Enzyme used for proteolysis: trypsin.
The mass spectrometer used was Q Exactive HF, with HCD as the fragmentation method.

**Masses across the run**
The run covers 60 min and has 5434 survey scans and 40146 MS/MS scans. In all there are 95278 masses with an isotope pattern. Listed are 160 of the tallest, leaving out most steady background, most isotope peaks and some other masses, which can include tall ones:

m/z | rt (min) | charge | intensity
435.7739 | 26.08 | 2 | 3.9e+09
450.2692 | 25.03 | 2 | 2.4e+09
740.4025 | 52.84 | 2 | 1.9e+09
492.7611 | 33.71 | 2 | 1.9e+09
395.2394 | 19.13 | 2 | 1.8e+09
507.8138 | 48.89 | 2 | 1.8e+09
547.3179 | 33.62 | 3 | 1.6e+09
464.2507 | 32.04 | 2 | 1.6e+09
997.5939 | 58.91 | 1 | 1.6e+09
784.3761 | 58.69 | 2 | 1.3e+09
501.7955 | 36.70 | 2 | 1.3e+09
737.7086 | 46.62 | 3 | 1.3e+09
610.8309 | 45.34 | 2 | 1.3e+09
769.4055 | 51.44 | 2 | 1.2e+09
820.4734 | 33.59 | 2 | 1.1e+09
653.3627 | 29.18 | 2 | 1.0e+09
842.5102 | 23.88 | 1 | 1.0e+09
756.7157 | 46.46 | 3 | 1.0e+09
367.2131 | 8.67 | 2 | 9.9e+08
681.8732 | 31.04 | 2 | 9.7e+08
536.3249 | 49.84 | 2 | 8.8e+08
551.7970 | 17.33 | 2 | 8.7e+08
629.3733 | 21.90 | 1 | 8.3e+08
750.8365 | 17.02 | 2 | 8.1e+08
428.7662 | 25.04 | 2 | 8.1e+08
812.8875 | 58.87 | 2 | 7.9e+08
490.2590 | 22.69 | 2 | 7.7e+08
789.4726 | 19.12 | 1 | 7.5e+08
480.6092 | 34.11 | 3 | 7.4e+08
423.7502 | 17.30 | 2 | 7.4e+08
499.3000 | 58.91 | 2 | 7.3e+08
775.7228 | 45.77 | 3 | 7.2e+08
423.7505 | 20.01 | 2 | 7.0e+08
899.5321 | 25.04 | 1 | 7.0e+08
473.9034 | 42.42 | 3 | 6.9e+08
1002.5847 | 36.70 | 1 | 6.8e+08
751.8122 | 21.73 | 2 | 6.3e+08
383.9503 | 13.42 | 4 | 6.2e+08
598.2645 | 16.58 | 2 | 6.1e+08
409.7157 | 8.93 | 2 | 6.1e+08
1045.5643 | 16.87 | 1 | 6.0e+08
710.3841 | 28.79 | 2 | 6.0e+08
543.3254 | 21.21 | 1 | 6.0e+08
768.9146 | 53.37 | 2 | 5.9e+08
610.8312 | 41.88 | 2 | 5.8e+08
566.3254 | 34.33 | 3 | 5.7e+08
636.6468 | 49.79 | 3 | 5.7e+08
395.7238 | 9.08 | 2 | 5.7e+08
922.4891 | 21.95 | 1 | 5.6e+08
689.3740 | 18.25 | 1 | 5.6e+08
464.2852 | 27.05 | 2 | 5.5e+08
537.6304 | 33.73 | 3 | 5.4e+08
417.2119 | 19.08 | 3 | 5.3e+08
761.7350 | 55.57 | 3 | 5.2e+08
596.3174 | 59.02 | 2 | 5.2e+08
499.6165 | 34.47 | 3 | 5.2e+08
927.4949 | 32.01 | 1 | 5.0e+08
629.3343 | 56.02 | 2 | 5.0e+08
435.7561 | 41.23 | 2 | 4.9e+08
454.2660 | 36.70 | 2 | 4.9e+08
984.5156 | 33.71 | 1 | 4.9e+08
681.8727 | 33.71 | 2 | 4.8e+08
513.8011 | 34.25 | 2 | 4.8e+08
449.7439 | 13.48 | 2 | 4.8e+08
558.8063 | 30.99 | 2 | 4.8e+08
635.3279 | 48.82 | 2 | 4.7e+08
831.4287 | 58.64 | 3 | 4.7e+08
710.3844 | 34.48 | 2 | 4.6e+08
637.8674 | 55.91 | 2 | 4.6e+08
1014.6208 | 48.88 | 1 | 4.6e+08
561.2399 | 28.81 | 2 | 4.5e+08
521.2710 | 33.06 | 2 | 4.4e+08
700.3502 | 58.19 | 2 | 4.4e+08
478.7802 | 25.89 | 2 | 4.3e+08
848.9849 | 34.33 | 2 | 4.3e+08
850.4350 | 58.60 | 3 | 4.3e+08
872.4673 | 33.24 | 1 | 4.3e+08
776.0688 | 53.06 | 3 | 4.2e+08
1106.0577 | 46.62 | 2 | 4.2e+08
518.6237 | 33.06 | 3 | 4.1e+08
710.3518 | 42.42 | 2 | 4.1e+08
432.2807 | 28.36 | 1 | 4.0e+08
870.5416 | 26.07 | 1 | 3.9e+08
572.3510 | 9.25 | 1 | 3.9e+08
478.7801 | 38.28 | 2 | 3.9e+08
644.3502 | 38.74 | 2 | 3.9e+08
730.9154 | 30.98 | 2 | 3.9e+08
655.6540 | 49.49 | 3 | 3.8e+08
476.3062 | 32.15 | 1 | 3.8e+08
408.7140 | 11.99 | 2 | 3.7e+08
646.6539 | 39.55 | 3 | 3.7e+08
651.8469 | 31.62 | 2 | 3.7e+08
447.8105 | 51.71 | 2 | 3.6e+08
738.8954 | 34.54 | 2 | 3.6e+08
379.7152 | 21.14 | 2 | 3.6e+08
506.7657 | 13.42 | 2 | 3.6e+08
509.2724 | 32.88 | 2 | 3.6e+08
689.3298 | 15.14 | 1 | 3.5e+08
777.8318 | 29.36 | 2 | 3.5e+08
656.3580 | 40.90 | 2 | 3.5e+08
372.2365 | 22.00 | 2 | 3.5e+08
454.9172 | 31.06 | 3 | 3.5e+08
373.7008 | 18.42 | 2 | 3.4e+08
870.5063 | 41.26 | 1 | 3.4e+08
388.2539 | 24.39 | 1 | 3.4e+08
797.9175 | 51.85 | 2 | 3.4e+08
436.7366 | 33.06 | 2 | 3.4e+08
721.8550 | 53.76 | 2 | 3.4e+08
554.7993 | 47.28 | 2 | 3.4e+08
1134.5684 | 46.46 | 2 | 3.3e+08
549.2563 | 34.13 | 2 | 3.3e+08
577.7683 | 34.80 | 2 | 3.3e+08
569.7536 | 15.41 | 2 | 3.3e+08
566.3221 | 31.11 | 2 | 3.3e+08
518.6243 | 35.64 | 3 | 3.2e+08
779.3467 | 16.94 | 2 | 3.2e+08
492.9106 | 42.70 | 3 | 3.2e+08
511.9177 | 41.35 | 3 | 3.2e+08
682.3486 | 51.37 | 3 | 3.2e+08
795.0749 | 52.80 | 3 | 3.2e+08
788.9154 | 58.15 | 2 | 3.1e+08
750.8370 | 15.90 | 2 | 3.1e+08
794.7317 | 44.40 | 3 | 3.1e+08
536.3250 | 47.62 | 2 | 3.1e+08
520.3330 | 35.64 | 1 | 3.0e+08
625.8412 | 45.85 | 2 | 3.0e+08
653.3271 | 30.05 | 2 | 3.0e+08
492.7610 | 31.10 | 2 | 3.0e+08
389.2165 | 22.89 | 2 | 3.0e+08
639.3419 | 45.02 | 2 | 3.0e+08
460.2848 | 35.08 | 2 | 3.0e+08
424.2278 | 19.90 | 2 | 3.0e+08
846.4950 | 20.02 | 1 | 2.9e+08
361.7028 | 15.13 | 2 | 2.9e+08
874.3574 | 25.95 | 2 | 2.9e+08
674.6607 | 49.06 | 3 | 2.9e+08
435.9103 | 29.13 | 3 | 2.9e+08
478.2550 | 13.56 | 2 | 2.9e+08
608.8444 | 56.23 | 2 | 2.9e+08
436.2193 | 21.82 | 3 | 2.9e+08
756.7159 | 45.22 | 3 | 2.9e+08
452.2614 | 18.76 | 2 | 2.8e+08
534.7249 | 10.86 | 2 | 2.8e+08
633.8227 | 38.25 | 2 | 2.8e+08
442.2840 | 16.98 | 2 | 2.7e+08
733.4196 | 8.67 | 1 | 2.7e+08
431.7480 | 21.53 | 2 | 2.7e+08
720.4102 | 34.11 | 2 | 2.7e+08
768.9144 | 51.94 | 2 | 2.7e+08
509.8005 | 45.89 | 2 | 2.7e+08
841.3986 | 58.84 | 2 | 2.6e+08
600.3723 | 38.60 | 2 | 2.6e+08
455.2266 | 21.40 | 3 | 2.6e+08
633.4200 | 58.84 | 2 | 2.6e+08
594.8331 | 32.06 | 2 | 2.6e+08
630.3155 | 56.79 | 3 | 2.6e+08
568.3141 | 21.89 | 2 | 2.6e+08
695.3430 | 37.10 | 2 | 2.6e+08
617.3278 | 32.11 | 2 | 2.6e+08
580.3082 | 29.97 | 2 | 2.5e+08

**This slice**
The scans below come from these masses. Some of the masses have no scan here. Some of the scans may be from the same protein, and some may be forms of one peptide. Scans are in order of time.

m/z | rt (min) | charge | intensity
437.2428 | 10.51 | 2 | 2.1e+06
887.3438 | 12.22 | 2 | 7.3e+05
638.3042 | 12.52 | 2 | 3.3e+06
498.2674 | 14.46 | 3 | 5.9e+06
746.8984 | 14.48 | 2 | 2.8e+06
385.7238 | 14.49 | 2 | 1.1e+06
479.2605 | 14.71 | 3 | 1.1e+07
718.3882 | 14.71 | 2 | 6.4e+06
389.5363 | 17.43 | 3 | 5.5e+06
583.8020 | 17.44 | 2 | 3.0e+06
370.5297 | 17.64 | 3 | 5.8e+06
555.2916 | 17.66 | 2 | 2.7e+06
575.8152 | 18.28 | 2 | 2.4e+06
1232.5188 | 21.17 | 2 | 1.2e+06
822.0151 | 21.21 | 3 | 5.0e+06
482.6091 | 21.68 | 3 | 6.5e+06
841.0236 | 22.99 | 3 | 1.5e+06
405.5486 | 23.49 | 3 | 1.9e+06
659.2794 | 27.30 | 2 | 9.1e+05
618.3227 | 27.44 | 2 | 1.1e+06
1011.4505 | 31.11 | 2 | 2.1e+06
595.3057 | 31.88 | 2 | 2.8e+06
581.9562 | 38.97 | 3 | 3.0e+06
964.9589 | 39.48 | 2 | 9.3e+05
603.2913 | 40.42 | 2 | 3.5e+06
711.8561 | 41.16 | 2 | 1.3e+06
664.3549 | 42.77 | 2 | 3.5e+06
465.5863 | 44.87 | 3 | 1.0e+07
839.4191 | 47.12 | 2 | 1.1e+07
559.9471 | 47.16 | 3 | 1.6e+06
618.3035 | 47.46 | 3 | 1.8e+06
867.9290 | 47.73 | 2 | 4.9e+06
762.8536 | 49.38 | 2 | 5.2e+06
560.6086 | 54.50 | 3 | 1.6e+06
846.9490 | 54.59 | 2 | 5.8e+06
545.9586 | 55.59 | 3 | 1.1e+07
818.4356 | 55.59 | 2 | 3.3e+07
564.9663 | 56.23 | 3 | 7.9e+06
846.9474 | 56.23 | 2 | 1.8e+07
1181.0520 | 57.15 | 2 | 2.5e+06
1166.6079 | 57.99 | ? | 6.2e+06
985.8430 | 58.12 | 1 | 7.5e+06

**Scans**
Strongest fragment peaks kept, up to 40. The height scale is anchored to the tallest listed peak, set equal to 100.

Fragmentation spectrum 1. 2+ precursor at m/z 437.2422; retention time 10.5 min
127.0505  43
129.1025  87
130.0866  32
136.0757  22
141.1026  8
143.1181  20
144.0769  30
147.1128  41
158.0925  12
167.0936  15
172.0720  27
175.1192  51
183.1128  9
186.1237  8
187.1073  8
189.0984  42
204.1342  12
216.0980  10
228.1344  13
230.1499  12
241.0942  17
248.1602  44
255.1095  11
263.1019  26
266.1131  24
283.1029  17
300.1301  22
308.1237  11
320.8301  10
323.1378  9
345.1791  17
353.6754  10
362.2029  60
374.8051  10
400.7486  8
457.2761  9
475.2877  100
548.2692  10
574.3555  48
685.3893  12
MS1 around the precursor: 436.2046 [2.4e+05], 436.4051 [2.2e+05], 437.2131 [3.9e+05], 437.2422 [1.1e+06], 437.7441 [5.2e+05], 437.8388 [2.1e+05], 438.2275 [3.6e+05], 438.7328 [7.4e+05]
Assignment: (+57.02)-NQVLNTK
Estimated confidence: very likely
Other possibilities: none in contention
Peak identities: 129.1025 y1-H2O; 130.0866 y1-NH3; 144.0769 a1; 147.1128 y1; 172.0720 b1; 216.0980 int. NT; 228.1344 int. QV; 230.1499 y2-H2O; 248.1602 y2; 283.1029 b2-NH3; 300.1301 b2; 345.1791 y3-NH3; 362.2029 y3; 457.2761 y4-H2O; 475.2877 y4; 574.3555 y5; 685.3893 y6-NH3

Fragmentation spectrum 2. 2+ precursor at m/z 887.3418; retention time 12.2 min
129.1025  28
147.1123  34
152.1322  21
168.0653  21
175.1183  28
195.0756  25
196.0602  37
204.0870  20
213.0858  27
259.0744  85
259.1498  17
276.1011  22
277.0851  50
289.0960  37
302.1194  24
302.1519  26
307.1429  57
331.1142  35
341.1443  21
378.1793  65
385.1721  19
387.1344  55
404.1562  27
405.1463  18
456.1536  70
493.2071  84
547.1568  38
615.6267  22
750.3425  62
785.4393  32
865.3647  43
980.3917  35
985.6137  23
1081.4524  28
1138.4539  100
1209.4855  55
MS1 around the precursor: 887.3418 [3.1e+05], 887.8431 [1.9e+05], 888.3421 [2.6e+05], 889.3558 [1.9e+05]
Assignment: EM(+15.99)QC(+57.02)AGTDDGSIDAC(+57.02)K
Estimated confidence: near certain
Other possibilities: none in contention
Peak identities: 129.1025 y1-H2O; 147.1123 y1; 213.0858 b2-CH4SO; 259.0744 b2-H2O; 276.1011 int. M(+15.99)Q; 277.0851 b2; 289.0960 int. QC(+57.02); 307.1429 y2; 341.1443 b3-CH4SO; 378.1793 y3; 387.1344 b3-H2O; 405.1463 b3; 493.2071 y4; 547.1568 b4-H2O; 750.3425 y7; 865.3647 y8; 980.3917 y9; 1081.4524 y10; 1138.4539 y11; 1209.4855 y12

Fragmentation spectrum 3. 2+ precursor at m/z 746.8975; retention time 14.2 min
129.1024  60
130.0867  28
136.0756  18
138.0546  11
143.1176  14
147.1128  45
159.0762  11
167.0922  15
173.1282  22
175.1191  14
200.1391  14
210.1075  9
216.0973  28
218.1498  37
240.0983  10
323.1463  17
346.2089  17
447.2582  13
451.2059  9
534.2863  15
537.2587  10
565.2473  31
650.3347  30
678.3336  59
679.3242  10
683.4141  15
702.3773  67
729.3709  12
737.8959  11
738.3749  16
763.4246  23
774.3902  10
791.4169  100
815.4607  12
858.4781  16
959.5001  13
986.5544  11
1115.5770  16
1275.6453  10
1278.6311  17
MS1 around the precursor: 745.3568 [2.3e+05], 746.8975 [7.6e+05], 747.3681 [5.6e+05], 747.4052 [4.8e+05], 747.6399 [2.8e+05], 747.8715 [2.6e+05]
Assignment: GAH(+57.02)QNIIPASTGAAK
Estimated confidence: toss-up
Other possibilities: (+57.02)-GAHQNIIPASTGAAK - long shot
Positional isomers that this scan does not fully resolve.
Peak identities (top candidate): 129.1024 y1-H2O; 130.0867 y1-NH3; 147.1128 y1; 159.0762 int. AS; 200.1391 y2-H2O; 218.1498 y2; 323.1463 b3; 346.2089 y4; 447.2582 y5; 451.2059 b4; 534.2863 y6; 565.2473 b5; 650.3347 a6; 678.3336 b6; 702.3773 y8; 737.8959 parent-H2O 2+; 763.4246 a7; 774.3902 b7-NH3; 791.4169 b7; 815.4607 y9; 959.5001 b9; 1275.6453 b13

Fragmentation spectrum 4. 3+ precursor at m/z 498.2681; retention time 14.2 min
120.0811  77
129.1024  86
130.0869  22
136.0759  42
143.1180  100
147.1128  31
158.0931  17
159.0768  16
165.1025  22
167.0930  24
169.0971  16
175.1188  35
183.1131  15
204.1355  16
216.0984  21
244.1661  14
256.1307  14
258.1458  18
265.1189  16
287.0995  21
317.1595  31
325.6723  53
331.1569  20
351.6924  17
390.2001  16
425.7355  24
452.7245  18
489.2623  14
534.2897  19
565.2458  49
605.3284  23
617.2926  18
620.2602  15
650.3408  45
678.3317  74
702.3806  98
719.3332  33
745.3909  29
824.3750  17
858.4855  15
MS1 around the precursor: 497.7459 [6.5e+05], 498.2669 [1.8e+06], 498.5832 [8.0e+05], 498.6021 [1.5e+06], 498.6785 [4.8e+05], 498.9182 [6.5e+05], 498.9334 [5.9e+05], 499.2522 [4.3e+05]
Assignment: GAH(+57.02)QNIIPASTGAAK
Estimated confidence: long shot
Other possibilities: (+57.02)-GAHQNIIPASTGAAK - long shot
Positional isomers that this scan does not fully resolve.
Peak identities (top candidate): 129.1024 y1-H2O; 130.0869 y1-NH3; 147.1128 y1; 256.1307 int. PAS; 331.1569 b6-NH3 2+; 351.6924 y8 2+; 534.2897 y6; 565.2458 b5; 605.3284 y7; 650.3408 a6; 678.3317 b6; 702.3806 y8

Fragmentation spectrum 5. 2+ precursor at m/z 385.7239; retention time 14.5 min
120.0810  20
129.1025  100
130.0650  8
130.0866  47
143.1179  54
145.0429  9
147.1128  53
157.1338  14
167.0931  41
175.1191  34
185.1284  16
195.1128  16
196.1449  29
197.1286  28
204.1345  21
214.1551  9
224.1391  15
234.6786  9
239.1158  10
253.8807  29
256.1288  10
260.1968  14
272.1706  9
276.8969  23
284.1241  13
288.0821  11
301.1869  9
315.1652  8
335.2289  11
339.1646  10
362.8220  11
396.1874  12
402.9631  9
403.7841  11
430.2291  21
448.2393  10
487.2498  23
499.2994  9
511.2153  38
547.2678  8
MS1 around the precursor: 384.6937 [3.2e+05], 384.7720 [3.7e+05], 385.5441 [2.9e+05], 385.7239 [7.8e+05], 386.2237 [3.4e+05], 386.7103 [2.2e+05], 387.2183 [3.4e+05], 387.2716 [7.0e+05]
Assignment: (+57.02)-LAVPEGK
Estimated confidence: toss-up
Other possibilities: LAVPE(+57.02)GK - long shot
Positional isomers that this scan does not fully resolve.
Peak identities (top candidate): 129.1025 y1-H2O; 130.0866 y1-NH3; 143.1179 a1; 147.1128 y1; 204.1345 y2; 214.1551 a2; 224.1391 b2-H2O; 284.1241 int. PEG; 315.1652 y3-H2O; 430.2291 y4

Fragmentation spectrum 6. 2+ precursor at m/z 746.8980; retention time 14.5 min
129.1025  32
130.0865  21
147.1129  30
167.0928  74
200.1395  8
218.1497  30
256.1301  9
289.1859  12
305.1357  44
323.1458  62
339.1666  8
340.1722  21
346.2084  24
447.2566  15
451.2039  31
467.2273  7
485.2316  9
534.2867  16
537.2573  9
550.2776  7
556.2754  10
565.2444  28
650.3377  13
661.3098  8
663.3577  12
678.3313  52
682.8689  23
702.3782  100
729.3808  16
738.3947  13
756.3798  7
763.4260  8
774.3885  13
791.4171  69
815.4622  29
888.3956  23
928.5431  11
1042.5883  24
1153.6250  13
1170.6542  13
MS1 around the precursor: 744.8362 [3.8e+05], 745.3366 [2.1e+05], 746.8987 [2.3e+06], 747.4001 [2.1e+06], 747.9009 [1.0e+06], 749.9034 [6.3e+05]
Assignment: GAH(+57.02)QNIIPASTGAAK
Estimated confidence: likely
Other possibilities: (+57.02)-GAHQNIIPASTGAAK - long shot
Positional isomers that this scan does not fully resolve.
Peak identities (top candidate): 129.1025 y1-H2O; 130.0865 y1-NH3; 147.1129 y1; 200.1395 y2-H2O; 218.1497 y2; 256.1301 int. PAS; 289.1859 y3; 305.1357 b3-H2O; 323.1458 b3; 346.2084 y4; 447.2566 y5; 451.2039 b4; 485.2316 int. PASTGA; 534.2867 y6; 565.2444 b5; 650.3377 a6; 661.3098 b6-NH3; 678.3313 b6; 682.8689 y13 2+; 702.3782 y8; 763.4260 a7; 774.3885 b7-NH3; 791.4171 b7; 815.4622 y9; 928.5431 y10; 1042.5883 y11; 1153.6250 y12-NH3; 1170.6542 y12

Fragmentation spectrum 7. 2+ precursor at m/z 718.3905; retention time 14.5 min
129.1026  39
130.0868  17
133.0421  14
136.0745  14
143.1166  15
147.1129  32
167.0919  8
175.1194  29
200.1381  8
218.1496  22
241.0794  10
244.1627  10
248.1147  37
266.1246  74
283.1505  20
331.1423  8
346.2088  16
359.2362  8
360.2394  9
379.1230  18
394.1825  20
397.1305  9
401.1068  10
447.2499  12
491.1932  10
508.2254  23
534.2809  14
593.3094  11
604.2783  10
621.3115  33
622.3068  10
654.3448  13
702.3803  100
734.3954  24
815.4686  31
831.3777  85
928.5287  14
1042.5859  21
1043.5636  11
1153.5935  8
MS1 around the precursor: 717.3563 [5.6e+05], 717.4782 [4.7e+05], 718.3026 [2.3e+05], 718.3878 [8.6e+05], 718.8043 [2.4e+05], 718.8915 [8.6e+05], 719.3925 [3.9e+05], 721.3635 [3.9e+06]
Assignment: GAHQNIIPASTGAAK
Estimated confidence: near certain
Other possibilities: none in contention
Peak identities: 129.1026 y1-H2O; 130.0868 y1-NH3; 147.1129 y1; 200.1381 y2-H2O; 218.1496 y2; 248.1147 b3-H2O; 266.1246 b3; 346.2088 y4; 394.1825 b4; 447.2499 y5; 491.1932 b5-NH3; 508.2254 b5; 534.2809 y6; 604.2783 b6-NH3; 621.3115 b6; 654.3448 y13 2+; 702.3803 y8; 734.3954 b7; 815.4686 y9; 928.5287 y10; 1042.5859 y11

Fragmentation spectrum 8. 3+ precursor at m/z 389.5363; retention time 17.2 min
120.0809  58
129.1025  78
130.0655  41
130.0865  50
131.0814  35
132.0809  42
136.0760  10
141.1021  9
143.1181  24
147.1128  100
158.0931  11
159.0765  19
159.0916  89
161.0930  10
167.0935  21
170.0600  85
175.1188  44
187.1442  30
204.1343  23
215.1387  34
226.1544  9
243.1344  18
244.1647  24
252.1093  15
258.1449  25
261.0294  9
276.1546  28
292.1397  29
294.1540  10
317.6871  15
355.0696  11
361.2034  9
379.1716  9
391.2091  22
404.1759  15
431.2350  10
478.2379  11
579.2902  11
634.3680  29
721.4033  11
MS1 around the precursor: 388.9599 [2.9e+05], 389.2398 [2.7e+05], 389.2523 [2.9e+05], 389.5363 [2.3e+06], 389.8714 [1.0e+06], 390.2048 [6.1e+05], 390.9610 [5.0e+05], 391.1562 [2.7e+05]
Assignment: WSATSPH(+57.02)VPK
Estimated confidence: toss-up
Other possibilities: none in contention
Peak identities: 129.1025 y1-H2O; 130.0865 y1-NH3; 147.1128 y1; 159.0916 immonium W; 226.1544 y2-H2O; 244.1647 y2; 317.6871 y5 2+; 361.2034 y6 2+; 379.1716 int. SPH(+57.02); 391.2091 int. PH(+57.02)V; 478.2379 int. SPH(+57.02)V; 634.3680 y5; 721.4033 y6

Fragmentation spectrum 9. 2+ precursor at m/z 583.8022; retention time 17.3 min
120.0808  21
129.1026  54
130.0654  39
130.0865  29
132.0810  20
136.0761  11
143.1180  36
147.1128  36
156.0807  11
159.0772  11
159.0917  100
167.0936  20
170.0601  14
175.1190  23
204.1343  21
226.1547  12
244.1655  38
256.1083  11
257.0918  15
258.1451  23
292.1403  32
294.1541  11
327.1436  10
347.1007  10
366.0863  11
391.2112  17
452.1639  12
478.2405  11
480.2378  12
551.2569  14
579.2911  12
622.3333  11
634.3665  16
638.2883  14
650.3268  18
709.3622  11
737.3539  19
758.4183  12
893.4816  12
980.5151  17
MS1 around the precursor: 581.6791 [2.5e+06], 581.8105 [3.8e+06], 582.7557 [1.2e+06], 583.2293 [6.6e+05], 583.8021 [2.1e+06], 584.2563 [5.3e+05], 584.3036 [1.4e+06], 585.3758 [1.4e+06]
Assignment: WSATSPH(+57.02)VPK
Estimated confidence: likely
Other possibilities: none in contention
Peak identities: 129.1026 y1-H2O; 130.0865 y1-NH3; 147.1128 y1; 159.0917 immonium W; 226.1547 y2-H2O; 244.1655 y2; 256.1083 b2-H2O; 327.1436 b3-H2O; 391.2112 int. PH(+57.02)V; 478.2405 int. SPH(+57.02)V; 634.3665 y5; 893.4816 y8; 980.5151 y9

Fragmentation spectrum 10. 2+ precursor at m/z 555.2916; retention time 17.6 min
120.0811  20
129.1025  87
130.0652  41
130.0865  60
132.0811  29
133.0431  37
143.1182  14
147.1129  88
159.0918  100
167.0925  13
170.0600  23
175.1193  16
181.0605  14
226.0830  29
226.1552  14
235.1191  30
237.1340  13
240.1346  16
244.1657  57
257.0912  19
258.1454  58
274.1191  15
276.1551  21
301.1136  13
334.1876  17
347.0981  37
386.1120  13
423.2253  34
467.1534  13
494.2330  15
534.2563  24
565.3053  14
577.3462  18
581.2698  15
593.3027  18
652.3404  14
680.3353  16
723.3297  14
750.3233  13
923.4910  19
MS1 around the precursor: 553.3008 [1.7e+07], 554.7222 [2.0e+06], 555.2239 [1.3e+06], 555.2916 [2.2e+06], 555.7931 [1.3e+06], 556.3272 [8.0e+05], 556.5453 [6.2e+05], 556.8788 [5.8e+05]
Assignment: WSATSPHVPK
Estimated confidence: near certain
Other possibilities: none in contention
Peak identities: 129.1025 y1-H2O; 130.0865 y1-NH3; 147.1129 y1; 159.0918 immonium W; 226.1552 y2-H2O; 244.1657 y2; 274.1191 b2; 334.1876 int. PHV; 577.3462 y5; 923.4910 y9

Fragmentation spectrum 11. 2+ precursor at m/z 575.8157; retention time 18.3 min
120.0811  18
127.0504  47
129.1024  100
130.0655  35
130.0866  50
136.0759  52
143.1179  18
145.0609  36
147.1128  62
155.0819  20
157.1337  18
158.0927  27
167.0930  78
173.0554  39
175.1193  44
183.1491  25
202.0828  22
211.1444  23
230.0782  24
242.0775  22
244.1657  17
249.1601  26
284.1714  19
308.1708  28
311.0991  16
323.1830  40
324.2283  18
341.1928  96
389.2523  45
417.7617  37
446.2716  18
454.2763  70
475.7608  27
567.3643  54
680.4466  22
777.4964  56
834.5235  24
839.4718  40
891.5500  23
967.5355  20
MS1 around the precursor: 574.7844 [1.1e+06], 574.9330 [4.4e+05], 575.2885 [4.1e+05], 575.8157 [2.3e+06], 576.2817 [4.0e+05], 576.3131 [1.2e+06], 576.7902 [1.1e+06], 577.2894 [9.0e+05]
Assignment: GDSGGPLIIH(+57.02)K
Estimated confidence: likely
Other possibilities: none in contention
Peak identities: 129.1024 y1-H2O; 130.0866 y1-NH3; 145.0609 a2; 147.1128 y1; 155.0819 int. GP; 173.0554 b2; 183.1491 int. PL-CO; 202.0828 int. SGG; 211.1444 int. PL; 242.0775 b3-H2O; 308.1708 int. IH(+57.02); 323.1830 y2-H2O; 324.2283 int. PLI; 341.1928 y2; 389.2523 y6 2+; 417.7617 y7 2+; 446.2716 y8 2+; 454.2763 y3; 567.3643 y4; 680.4466 y5; 777.4964 y6; 834.5235 y7; 891.5500 y8

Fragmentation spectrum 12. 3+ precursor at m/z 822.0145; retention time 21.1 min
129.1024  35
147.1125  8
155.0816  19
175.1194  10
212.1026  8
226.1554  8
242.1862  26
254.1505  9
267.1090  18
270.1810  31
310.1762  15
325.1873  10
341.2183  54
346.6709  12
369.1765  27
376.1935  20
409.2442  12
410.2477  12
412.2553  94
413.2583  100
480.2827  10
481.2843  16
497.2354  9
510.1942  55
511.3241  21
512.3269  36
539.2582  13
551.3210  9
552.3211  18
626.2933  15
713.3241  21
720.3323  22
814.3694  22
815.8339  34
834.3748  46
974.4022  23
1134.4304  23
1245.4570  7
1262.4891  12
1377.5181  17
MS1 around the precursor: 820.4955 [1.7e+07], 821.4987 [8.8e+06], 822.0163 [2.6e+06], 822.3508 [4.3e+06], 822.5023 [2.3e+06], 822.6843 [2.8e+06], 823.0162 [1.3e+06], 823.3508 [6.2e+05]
Assignment: HEENPINPGVDQC(+57.02)C(+57.02)TSSYSNR
Estimated confidence: near certain
Other possibilities: none in contention
Peak identities: 175.1194 y1; 254.1505 int. PGV; 267.1090 b2; 325.1873 int. NPI; 369.1765 int. PGVD; 376.1935 y3; 497.2354 int. PGVDQ; 510.1942 b4; 539.2582 y4; 626.2933 y5; 713.3241 y6; 720.3323 b6; 814.3694 y7; 815.8339 y14 2+; 834.3748 b7; 974.4022 y8; 1134.4304 y9; 1245.4570 y10-NH3; 1262.4891 y10; 1377.5181 y11

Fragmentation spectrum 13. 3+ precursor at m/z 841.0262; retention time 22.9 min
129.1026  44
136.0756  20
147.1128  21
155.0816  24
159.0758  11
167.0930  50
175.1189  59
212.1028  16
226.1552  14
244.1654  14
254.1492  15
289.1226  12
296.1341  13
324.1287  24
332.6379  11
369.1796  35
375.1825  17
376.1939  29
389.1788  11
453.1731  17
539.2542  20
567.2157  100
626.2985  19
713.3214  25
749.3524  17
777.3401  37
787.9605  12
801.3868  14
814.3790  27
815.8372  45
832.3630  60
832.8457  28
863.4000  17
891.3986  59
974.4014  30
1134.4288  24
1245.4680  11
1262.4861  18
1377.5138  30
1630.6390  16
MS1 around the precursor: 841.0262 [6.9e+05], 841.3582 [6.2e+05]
Assignment: (+57.02)-HEENPINPGVDQC(+57.02)C(+57.02)TSSYSNR
Estimated confidence: toss-up
Other possibilities: H(+57.02)EENPINPGVDQC(+57.02)C(+57.02)TSSYSNR - long shot; HE(+57.02)ENPINPGVDQC(+57.02)C(+57.02)TSSYSNR - long shot
Positional isomers that this scan does not fully resolve.
Peak identities (top candidate): 136.0756 immonium Y; 155.0816 int. PG; 167.0930 a1; 175.1189 y1; 212.1028 int. NP; 254.1492 int. PGV; 296.1341 a2; 324.1287 b2; 332.6379 b5 2+; 369.1796 int. PGVD; 376.1939 y3; 389.1788 b6 2+; 453.1731 b3; 539.2542 y4; 567.2157 b4; 626.2985 y5; 713.3214 y6; 814.3790 y7; 815.8372 y14 2+; 863.4000 a7; 891.3986 b7; 974.4014 y8; 1134.4288 y9; 1245.4680 y10-NH3; 1262.4861 y10; 1377.5138 y11; 1630.6390 y14

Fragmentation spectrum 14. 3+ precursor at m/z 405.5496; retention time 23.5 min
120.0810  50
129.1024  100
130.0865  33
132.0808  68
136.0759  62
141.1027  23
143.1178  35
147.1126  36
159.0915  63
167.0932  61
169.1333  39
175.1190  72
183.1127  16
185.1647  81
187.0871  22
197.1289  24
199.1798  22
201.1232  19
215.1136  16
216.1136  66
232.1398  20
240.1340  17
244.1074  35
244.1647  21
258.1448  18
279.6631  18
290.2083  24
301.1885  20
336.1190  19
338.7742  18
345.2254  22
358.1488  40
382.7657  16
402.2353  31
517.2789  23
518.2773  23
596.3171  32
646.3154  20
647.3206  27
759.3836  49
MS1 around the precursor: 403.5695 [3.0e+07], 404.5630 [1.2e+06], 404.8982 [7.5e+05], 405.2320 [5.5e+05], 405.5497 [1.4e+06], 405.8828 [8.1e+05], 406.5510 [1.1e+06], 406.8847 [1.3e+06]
Assignment: IVGWYH(+57.02)TGPK
Estimated confidence: very likely
Other possibilities: none in contention
Peak identities: 129.1024 y1-H2O; 130.0865 y1-NH3; 136.0759 immonium Y; 147.1126 y1; 159.0915 immonium W; 185.1647 a2; 244.1647 y2; 301.1885 y3; 402.2353 y4; 596.3171 y5; 759.3836 y6

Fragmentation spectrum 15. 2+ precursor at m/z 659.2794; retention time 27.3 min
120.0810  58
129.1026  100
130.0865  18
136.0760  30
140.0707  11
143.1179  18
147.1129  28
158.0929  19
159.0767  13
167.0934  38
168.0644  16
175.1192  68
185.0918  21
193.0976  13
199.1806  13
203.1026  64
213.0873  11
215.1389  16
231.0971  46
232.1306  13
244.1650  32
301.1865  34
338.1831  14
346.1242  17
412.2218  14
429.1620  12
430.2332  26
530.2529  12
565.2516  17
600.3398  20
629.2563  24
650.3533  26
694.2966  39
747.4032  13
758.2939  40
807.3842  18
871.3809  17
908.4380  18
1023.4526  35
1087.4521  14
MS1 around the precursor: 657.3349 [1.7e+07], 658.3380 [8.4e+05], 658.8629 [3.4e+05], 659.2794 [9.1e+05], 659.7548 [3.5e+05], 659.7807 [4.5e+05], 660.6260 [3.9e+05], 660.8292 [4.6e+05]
Assignment: TEDTIEFM(+15.99)C(+57.02)R
Estimated confidence: near certain
Other possibilities: none in contention
Peak identities: 120.0810 immonium F; 158.0929 y1-NH3; 175.1192 y1; 203.1026 a2; 213.0873 b2-H2O; 231.0971 b2; 346.1242 b3; 429.1620 b4-H2O; 565.2516 y4-CH4SO; 629.2563 y4; 694.2966 y5-CH4SO; 758.2939 y5; 807.3842 y6-CH4SO; 871.3809 y6; 1023.4526 y8-CH4SO; 1087.4521 y8

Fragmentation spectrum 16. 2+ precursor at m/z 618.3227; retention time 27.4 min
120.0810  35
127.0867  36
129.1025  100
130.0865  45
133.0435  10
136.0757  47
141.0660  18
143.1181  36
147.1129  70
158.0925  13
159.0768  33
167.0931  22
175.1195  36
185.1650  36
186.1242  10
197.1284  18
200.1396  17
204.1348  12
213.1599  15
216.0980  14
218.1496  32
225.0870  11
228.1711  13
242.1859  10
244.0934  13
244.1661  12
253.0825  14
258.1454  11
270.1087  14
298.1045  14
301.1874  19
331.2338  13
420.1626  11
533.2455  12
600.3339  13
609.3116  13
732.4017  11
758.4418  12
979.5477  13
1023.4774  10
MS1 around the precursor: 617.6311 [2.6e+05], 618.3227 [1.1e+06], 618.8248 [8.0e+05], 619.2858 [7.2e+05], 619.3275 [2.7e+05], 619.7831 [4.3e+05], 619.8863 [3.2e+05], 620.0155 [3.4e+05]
Assignment: none found

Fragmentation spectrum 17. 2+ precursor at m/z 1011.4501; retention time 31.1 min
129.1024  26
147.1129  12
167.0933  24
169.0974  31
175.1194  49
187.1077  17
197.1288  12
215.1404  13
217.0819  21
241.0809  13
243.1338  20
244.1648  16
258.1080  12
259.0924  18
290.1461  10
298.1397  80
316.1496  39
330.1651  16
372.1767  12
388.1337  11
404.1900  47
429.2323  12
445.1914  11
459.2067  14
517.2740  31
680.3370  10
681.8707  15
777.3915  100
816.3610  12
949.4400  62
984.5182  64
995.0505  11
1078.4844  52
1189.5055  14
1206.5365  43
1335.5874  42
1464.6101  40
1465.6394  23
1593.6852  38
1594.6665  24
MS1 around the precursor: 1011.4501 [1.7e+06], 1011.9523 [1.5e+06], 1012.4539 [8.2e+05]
Assignment: VSEIEEEQED(+57.02)PYLNDR
Estimated confidence: very likely
Other possibilities: none in contention
Peak identities: 169.0974 b2-H2O; 175.1194 y1; 187.1077 b2; 215.1404 int. EI-CO; 217.0819 int. SE; 241.0809 int. EE-H2O; 243.1338 int. EI; 258.1080 int. EQ; 259.0924 int. EE; 290.1461 y2; 298.1397 b3-H2O; 316.1496 b3; 330.1651 int. SEI; 372.1767 int. EIE; 388.1337 int. EEE; 404.1900 y3; 429.2323 b4; 459.2067 int. SEIE; 517.2740 y4; 680.3370 y5; 777.3915 y6; 816.3610 b7; 949.4400 y7; 1078.4844 y8; 1189.5055 y9-NH3; 1206.5365 y9; 1335.5874 y10; 1464.6101 y11; 1593.6852 y12

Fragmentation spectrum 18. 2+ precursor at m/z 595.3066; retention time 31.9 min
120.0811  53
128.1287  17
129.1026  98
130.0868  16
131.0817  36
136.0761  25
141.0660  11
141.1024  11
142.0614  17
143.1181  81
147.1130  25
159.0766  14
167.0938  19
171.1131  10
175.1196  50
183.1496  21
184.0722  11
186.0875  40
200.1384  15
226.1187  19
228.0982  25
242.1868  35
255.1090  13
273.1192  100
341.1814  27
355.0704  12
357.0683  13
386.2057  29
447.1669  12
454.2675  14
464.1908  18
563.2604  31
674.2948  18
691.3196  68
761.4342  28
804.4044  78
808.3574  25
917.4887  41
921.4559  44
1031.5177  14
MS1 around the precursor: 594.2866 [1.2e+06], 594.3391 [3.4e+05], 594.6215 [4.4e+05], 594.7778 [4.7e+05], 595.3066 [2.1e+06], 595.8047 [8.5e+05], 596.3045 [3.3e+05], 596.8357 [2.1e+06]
Assignment: (+57.02)-TNLLQVC(+57.02)ER
Estimated confidence: very likely
Other possibilities: none in contention
Peak identities: 131.0817 a1; 159.0766 b1; 175.1196 y1; 255.1090 b2-H2O; 273.1192 b2; 386.2057 b3; 447.1669 y3-NH3; 464.1908 y3; 563.2604 y4; 674.2948 y5-NH3; 691.3196 y5; 804.4044 y6; 917.4887 y7

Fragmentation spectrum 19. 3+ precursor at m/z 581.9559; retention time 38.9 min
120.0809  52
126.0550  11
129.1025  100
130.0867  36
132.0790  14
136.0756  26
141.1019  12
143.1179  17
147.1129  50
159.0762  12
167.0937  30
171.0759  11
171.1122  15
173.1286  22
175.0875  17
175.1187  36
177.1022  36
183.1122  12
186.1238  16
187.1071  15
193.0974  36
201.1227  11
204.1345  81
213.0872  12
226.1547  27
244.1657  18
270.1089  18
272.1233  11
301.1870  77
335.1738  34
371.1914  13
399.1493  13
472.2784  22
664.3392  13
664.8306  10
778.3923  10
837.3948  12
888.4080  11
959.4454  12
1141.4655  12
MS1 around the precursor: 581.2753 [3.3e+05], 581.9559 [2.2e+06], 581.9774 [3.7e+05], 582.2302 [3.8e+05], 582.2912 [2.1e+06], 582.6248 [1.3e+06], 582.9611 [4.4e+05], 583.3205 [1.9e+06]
Assignment: ESSLLNQH(+57.02)IC(+57.02)AVMGK
Estimated confidence: long shot
Other possibilities: none in contention
Peak identities: 129.1025 y1-H2O; 130.0867 y1-NH3; 147.1129 y1; 186.1238 y2-H2O; 187.1071 y2-NH3; 204.1345 y2; 335.1738 y3; 664.3392 y11 2+; 778.3923 y7

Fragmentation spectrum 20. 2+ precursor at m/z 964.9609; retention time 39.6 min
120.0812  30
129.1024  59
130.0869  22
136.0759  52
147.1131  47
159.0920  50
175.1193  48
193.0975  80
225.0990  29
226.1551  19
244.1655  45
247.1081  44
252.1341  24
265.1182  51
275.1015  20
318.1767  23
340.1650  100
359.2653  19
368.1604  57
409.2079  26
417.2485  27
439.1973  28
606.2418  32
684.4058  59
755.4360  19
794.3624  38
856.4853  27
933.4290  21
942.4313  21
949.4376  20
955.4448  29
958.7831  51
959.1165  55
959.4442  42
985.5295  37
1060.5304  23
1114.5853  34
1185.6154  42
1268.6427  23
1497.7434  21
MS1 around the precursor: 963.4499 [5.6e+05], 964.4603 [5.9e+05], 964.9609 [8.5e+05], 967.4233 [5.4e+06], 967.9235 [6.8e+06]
Assignment: (+57.02)-YFAGTM(+15.99)AEETAPAVLER
Estimated confidence: likely
Other possibilities: none in contention
Peak identities: 120.0812 immonium F; 136.0759 immonium Y; 175.1193 y1; 193.0975 a1; 340.1650 a2; 368.1604 b2; 417.2485 y3; 439.1973 b3; 684.4058 y6; 755.4360 y7; 856.4853 y8; 985.5295 y9; 1114.5853 y10; 1185.6154 y11; 1268.6427 y12-CH4SO

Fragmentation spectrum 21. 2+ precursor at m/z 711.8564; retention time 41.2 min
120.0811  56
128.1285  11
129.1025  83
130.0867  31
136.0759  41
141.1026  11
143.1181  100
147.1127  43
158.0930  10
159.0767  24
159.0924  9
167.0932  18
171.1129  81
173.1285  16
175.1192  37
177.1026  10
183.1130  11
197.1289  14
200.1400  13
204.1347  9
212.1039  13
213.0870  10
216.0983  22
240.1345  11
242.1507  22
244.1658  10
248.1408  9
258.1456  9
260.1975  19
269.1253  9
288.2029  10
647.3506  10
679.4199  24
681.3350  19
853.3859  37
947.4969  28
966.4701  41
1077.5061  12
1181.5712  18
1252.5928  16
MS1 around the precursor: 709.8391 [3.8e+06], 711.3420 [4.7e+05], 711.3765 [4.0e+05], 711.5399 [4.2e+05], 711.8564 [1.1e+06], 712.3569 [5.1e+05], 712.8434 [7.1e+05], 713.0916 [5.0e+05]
Assignment: AVASQLD(+57.02)C(+57.02)NFLK
Estimated confidence: very likely
Other possibilities: none in contention
Peak identities: 120.0811 immonium F; 129.1025 y1-H2O; 130.0867 y1-NH3; 143.1181 a2; 147.1127 y1; 159.0767 int. AS; 171.1129 b2; 216.0983 int. SQ; 240.1345 int. VAS-H2O; 242.1507 b3; 258.1456 int. VAS; 260.1975 y2; 681.3350 y5; 853.3859 y6; 966.4701 y7; 1077.5061 y8-NH3; 1181.5712 y9; 1252.5928 y10

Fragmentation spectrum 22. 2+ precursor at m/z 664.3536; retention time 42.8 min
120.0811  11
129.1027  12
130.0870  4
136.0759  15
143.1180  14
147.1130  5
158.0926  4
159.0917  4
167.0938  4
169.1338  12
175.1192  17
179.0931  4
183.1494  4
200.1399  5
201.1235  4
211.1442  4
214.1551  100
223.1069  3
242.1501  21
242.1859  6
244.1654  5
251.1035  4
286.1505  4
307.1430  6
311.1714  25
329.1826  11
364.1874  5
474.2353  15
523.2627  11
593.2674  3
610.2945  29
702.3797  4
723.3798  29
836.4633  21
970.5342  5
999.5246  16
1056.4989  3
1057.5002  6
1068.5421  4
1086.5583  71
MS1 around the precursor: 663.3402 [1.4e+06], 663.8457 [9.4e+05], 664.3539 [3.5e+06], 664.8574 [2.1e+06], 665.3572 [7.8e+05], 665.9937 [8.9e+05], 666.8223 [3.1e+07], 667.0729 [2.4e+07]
Assignment: (+57.02)-AISYLISGYQR
Estimated confidence: likely
Other possibilities: none in contention
Peak identities: 136.0759 immonium Y; 158.0926 y1-NH3; 175.1192 y1; 201.1235 int. IS; 214.1551 a2; 223.1069 int. SY-CO; 242.1501 b2; 251.1035 int. SY; 286.1505 y2-NH3; 311.1714 b3-H2O; 329.1826 b3; 364.1874 int. ISY; 474.2353 b4-H2O; 523.2627 y4; 593.2674 y5-NH3; 610.2945 y5; 723.3798 y6; 836.4633 y7; 999.5246 y8; 1068.5421 y9-H2O; 1086.5583 y9

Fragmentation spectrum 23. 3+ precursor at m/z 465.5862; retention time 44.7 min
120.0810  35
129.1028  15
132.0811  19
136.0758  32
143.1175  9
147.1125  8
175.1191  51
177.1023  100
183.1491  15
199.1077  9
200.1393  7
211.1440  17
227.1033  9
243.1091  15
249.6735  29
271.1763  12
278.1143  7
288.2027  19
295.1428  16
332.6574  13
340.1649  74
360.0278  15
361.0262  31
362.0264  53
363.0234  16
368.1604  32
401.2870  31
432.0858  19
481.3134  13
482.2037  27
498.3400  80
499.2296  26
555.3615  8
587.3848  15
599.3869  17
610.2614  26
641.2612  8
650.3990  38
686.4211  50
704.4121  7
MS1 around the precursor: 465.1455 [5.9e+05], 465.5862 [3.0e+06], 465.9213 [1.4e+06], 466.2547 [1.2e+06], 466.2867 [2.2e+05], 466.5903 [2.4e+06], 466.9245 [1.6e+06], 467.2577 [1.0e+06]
Assignment: (+57.02)-FYNQVSTPLLR
Estimated confidence: likely
Other possibilities: none in contention
Peak identities: 120.0810 immonium F; 136.0758 immonium Y; 175.1191 y1; 177.1023 a1; 183.1491 int. PL-CO; 199.1077 int. TP; 211.1440 int. PL; 243.1091 int. NQ; 249.6735 y4 2+; 271.1763 y2-NH3; 278.1143 int. YN; 288.2027 y2; 340.1649 a2; 368.1604 b2; 401.2870 y3; 481.3134 y4-NH3; 482.2037 b3; 498.3400 y4; 599.3869 y5; 610.2614 b4; 686.4211 y6

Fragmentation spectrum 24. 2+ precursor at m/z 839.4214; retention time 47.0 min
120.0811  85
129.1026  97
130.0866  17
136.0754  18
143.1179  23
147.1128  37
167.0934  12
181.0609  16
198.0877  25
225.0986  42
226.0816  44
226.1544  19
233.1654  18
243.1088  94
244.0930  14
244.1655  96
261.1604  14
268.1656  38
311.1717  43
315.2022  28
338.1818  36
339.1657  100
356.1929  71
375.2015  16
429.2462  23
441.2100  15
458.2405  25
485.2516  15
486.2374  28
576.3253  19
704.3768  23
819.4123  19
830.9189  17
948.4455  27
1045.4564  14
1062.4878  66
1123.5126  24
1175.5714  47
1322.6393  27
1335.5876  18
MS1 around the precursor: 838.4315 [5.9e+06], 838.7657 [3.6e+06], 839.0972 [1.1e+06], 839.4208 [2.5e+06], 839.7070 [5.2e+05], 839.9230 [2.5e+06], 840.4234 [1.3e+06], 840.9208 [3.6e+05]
Assignment: QNLFLNEDQFNAPK
Estimated confidence: very likely
Other possibilities: none in contention
Peak identities: 120.0811 immonium F; 129.1026 y1-H2O; 130.0866 y1-NH3; 147.1128 y1; 225.0986 b2-H2O; 226.0816 b2-NH3; 226.1544 y2-H2O; 233.1654 int. LF-CO; 243.1088 b2; 244.0930 int. NE; 244.1655 y2; 261.1604 int. LF; 315.2022 y3; 338.1818 b3-H2O; 339.1657 b3-NH3; 356.1929 b3; 375.2015 int. NLF; 429.2462 y4; 485.2516 b4-H2O; 486.2374 b4-NH3; 704.3768 y6; 948.4455 y8; 1045.4564 y9-NH3; 1062.4878 y9; 1175.5714 y10; 1322.6393 y11

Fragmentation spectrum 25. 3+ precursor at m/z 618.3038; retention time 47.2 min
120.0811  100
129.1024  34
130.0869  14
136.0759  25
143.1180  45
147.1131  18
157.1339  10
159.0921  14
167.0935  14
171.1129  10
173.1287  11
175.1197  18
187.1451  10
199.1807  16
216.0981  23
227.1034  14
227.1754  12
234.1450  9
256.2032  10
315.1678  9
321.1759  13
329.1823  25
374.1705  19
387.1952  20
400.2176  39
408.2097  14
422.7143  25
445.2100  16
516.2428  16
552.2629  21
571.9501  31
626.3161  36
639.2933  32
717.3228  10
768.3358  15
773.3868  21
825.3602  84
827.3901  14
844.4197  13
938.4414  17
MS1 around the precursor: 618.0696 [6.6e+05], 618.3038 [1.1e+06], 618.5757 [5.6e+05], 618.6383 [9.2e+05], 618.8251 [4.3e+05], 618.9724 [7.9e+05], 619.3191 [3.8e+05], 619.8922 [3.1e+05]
Assignment: (+57.02)-TGLAPEFAALGESGSSSSK
Estimated confidence: likely
Other possibilities: none in contention
Peak identities: 120.0811 immonium F; 129.1024 y1-H2O; 130.0869 y1-NH3; 143.1180 int. GL-CO; 147.1131 y1; 171.1129 int. GL; 216.0981 b2; 227.1034 int. PE; 234.1450 y2; 321.1759 y3; 329.1823 b3; 374.1705 int. PEF; 400.2176 b4; 408.2097 y4; 445.2100 int. APEF; 516.2428 int. PEFAA; 552.2629 y6; 626.3161 b6; 639.2933 y7; 768.3358 y8; 773.3868 b7; 825.3602 y9; 844.4197 b8; 938.4414 y10

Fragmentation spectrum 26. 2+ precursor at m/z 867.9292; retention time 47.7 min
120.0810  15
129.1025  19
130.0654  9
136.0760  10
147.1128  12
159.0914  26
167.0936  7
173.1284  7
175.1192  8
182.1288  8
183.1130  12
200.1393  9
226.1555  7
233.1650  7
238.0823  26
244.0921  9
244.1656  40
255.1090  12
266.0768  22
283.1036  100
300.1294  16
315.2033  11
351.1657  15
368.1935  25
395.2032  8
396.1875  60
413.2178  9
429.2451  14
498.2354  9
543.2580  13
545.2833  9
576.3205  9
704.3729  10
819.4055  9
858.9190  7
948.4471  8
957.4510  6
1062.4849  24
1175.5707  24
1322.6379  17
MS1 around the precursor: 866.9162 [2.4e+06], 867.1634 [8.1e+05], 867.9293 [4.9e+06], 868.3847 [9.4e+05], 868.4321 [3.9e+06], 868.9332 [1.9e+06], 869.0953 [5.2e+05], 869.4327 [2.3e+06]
Assignment: (+57.02)-QNLFLNEDQFNAPK
Estimated confidence: toss-up
Other possibilities: none in contention
Peak identities: 120.0810 immonium F; 129.1025 y1-H2O; 147.1128 y1; 226.1555 y2-H2O; 244.0921 int. NE; 244.1656 y2; 283.1036 b2-NH3; 300.1294 b2; 315.2033 y3; 395.2032 b3-H2O; 396.1875 b3-NH3; 413.2178 b3; 429.2451 y4; 543.2580 b4-NH3; 576.3205 y5; 704.3729 y6; 819.4055 y7; 858.9190 parent-H2O 2+; 948.4471 y8; 1062.4849 y9; 1175.5707 y10; 1322.6379 y11

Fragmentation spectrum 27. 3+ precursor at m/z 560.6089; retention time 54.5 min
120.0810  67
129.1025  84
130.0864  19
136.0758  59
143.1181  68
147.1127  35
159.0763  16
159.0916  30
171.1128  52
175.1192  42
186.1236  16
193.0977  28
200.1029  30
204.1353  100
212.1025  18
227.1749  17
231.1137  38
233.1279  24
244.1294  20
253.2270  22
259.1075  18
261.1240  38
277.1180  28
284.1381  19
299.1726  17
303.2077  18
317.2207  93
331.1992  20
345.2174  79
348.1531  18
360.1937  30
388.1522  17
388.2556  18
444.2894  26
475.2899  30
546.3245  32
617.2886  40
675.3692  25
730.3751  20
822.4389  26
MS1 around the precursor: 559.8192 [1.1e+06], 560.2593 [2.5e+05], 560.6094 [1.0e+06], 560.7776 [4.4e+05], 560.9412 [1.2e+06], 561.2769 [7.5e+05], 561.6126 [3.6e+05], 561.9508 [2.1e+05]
Assignment: unassigned

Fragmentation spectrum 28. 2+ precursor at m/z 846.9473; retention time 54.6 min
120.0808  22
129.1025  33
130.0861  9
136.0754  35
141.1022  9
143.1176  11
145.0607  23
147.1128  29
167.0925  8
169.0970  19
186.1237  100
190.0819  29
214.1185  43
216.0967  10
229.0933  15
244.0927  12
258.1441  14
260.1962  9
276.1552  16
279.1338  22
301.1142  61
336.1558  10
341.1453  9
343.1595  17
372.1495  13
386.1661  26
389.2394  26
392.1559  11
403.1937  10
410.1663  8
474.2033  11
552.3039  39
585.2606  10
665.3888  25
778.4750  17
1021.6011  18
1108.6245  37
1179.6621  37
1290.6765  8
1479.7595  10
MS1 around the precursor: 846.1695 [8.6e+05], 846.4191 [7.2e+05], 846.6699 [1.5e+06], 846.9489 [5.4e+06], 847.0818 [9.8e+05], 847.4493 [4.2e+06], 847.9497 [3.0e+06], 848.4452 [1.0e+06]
Assignment: NVD(+57.02)QASGSVLLYLEK
Estimated confidence: very likely
Other possibilities: none in contention
Peak identities: 129.1025 y1-H2O; 130.0861 y1-NH3; 136.0754 immonium Y; 145.0607 int. SG; 147.1128 y1; 186.1237 a2; 214.1185 b2; 216.0967 int. ASG; 258.1441 y2-H2O; 276.1552 y2; 301.1142 int. D(+57.02)Q; 372.1495 int. D(+57.02)QA; 386.1661 b3; 389.2394 y3; 552.3039 y4; 585.2606 b5; 665.3888 y5; 778.4750 y6; 1021.6011 y9; 1108.6245 y10; 1179.6621 y11; 1290.6765 y12-NH3; 1479.7595 y13

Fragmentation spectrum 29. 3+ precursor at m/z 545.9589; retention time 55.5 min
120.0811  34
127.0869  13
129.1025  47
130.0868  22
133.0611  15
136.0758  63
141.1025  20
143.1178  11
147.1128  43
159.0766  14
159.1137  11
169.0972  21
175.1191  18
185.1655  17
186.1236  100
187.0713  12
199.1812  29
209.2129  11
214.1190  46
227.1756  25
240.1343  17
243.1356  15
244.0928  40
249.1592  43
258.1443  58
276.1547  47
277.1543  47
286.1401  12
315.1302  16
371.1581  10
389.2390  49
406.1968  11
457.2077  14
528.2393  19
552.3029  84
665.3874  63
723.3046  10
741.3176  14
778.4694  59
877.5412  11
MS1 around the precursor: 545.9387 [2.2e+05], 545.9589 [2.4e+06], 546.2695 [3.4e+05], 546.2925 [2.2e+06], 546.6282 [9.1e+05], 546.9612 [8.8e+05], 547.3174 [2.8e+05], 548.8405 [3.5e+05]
Relative to scan 28, the neutral mass is about 57.03 Da lighter. The peaks in common include scan 28's b2, y1, y2, y3, y4, y5 and y6. Shifted by that mass: that scan's b5 to 528.2393.
Assignment: NVDQASGSVLLYLEK
Estimated confidence: near certain
Other possibilities: none in contention
Peak identities: 129.1025 y1-H2O; 130.0868 y1-NH3; 136.0758 immonium Y; 147.1128 y1; 159.0766 int. AS; 186.1236 a2; 199.1812 int. LL-CO; 214.1190 b2; 227.1756 int. LL; 243.1356 int. LE; 244.0928 int. DQ; 249.1592 int. LY-CO; 258.1443 y2-H2O; 276.1547 y2; 277.1543 int. LY; 315.1302 int. DQA; 389.2390 y3; 406.1968 int. YLE; 457.2077 b4; 528.2393 b5; 552.3029 y4; 665.3874 y5; 741.3176 b8-H2O; 778.4694 y6; 877.5412 y7

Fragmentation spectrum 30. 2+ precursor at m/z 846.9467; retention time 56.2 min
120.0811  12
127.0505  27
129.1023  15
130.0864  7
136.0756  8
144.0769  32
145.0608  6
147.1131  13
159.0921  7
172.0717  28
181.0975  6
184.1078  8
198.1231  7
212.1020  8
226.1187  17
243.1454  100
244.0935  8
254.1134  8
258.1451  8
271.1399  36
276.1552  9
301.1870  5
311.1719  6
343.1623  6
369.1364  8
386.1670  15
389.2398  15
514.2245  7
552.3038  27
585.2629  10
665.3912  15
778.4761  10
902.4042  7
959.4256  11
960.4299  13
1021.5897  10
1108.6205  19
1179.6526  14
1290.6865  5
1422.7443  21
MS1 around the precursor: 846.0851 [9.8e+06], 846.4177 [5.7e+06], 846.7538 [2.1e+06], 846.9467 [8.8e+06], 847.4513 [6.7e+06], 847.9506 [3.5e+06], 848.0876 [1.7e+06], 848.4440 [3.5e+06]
Same precursor as scan 28, but 2 min later. A modification may sit on another residue here, which would move the fragments between the two sites. Recurring here: that scan's y2, y3, y4, y5, y6, y9, y10 and y11.
Assignment: (+57.02)-NVDQASGSVLLYLEK
Estimated confidence: likely
Other possibilities: none in contention
Peak identities: 127.0505 int. SG-H2O; 129.1023 y1-H2O; 130.0864 y1-NH3; 136.0756 immonium Y; 144.0769 a1; 145.0608 int. SG; 147.1131 y1; 172.0717 b1; 243.1454 a2; 244.0935 int. DQ; 254.1134 b2-NH3; 258.1451 y2-H2O; 271.1399 b2; 276.1552 y2; 343.1623 int. VDQ; 369.1364 b3-NH3; 386.1670 b3; 389.2398 y3; 514.2245 b4; 552.3038 y4; 585.2629 b5; 665.3912 y5; 778.4761 y6; 1021.5897 y9; 1108.6205 y10; 1179.6526 y11; 1290.6865 y12-NH3; 1422.7443 y13

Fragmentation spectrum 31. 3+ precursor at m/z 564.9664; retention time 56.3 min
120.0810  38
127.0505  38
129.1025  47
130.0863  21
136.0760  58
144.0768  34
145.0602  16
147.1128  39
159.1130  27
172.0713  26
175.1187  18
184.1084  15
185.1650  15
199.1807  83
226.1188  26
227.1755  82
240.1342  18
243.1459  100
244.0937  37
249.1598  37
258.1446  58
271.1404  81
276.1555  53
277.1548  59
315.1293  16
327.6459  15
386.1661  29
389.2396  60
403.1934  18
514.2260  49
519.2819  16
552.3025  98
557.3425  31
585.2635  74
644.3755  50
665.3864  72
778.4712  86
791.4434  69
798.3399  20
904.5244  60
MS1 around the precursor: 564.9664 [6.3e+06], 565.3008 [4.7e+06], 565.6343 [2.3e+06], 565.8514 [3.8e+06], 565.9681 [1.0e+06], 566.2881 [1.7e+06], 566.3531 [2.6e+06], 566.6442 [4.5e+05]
Same neutral mass as scan 28, in a different charge state, but 2 min later. A modification may sit on another residue here, which would move the fragments between the two sites. Shared peaks include scan 28's b3, b5, y1, y2, y3, y4, y5 and y6.
Assignment: (+57.02)-NVDQASGSVLLYLEK
Estimated confidence: very likely
Other possibilities: none in contention
Peak identities: 127.0505 int. SG-H2O; 129.1025 y1-H2O; 130.0863 y1-NH3; 136.0760 immonium Y; 144.0768 a1; 145.0602 int. SG; 147.1128 y1; 172.0713 b1; 199.1807 int. LL-CO; 227.1755 int. LL; 243.1459 a2; 244.0937 int. DQ; 249.1598 int. LY-CO; 258.1446 y2-H2O; 271.1404 b2; 276.1555 y2; 277.1548 int. LY; 315.1293 int. DQA; 386.1661 b3; 389.2396 y3; 514.2260 b4; 519.2819 int. LYLE; 552.3025 y4; 585.2635 b5; 665.3864 y5; 778.4712 y6; 798.3399 b8-H2O

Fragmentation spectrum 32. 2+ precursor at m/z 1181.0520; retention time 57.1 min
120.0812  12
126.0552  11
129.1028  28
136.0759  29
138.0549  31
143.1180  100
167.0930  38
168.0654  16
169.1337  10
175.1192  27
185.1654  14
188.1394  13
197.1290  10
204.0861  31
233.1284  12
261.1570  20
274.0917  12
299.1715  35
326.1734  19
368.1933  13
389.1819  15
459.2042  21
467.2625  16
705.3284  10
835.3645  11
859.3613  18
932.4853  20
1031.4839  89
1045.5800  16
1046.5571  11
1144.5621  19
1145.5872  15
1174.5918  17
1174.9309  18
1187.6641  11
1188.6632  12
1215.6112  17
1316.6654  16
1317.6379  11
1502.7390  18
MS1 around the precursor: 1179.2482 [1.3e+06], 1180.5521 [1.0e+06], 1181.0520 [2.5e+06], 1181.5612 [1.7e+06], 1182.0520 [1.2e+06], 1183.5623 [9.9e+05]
Assignment: (+57.02)-IQC(+57.02)VDGEWTALPVC(+57.02)IEEER
Estimated confidence: likely
Other possibilities: none in contention
Peak identities: 143.1180 a1; 169.1337 int. PV-CO; 175.1192 y1; 197.1290 int. PV; 299.1715 b2; 459.2042 b3; 835.3645 y6; 859.3613 b7; 1031.4839 y8; 1144.5621 y9; 1215.6112 y10; 1316.6654 y11; 1502.7390 y12

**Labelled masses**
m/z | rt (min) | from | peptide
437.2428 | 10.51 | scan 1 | (+57.02)-NQVLNTK
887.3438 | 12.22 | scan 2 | EM(+15.99)QC(+57.02)AGTDDGSIDAC(+57.02)K
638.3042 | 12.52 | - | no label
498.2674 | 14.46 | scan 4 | GAH(+57.02)QNIIPASTGAAK (only a guess)
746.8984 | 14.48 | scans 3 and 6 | GAH(+57.02)QNIIPASTGAAK (site uncertain)
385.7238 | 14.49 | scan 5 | (+57.02)-LAVPEGK (uncertain)
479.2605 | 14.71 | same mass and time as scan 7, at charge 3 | GAHQNIIPASTGAAK
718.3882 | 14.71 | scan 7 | GAHQNIIPASTGAAK
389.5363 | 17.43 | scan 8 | WSATSPH(+57.02)VPK (only a guess)
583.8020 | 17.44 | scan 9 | WSATSPH(+57.02)VPK (uncertain)
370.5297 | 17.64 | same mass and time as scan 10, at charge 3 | WSATSPHVPK
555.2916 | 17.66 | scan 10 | WSATSPHVPK
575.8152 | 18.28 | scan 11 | GDSGGPLIIH(+57.02)K (uncertain)
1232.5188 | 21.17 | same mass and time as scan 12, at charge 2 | HEENPINPGVDQC(+57.02)C(+57.02)TSSYSNR
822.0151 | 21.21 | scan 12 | HEENPINPGVDQC(+57.02)C(+57.02)TSSYSNR
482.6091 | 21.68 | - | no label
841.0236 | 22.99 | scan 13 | (+57.02)-HEENPINPGVDQC(+57.02)C(+57.02)TSSYSNR (only a guess)
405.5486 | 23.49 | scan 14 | IVGWYH(+57.02)TGPK
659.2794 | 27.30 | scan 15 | TEDTIEFM(+15.99)C(+57.02)R
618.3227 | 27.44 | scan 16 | no label
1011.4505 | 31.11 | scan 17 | VSEIEEEQED(+57.02)PYLNDR
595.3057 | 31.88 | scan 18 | (+57.02)-TNLLQVC(+57.02)ER
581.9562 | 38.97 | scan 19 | ESSLLNQH(+57.02)IC(+57.02)AVMGK (only a guess)
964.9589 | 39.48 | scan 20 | (+57.02)-YFAGTM(+15.99)AEETAPAVLER (uncertain)
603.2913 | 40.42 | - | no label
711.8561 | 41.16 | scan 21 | AVASQLD(+57.02)C(+57.02)NFLK
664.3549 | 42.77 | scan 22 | (+57.02)-AISYLISGYQR (uncertain)
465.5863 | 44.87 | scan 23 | (+57.02)-FYNQVSTPLLR (uncertain)
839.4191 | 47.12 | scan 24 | QNLFLNEDQFNAPK
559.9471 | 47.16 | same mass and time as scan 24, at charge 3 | QNLFLNEDQFNAPK
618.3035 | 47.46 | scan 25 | (+57.02)-TGLAPEFAALGESGSSSSK (uncertain)
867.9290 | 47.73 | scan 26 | (+57.02)-QNLFLNEDQFNAPK (only a guess)
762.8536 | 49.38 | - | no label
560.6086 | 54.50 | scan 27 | no label
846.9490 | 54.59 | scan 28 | NVD(+57.02)QASGSVLLYLEK
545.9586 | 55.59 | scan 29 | NVDQASGSVLLYLEK
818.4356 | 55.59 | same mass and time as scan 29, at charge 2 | NVDQASGSVLLYLEK
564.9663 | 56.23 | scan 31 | (+57.02)-NVDQASGSVLLYLEK
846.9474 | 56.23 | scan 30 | (+57.02)-NVDQASGSVLLYLEK (uncertain)
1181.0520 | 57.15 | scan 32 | (+57.02)-IQC(+57.02)VDGEWTALPVC(+57.02)IEEER (uncertain)
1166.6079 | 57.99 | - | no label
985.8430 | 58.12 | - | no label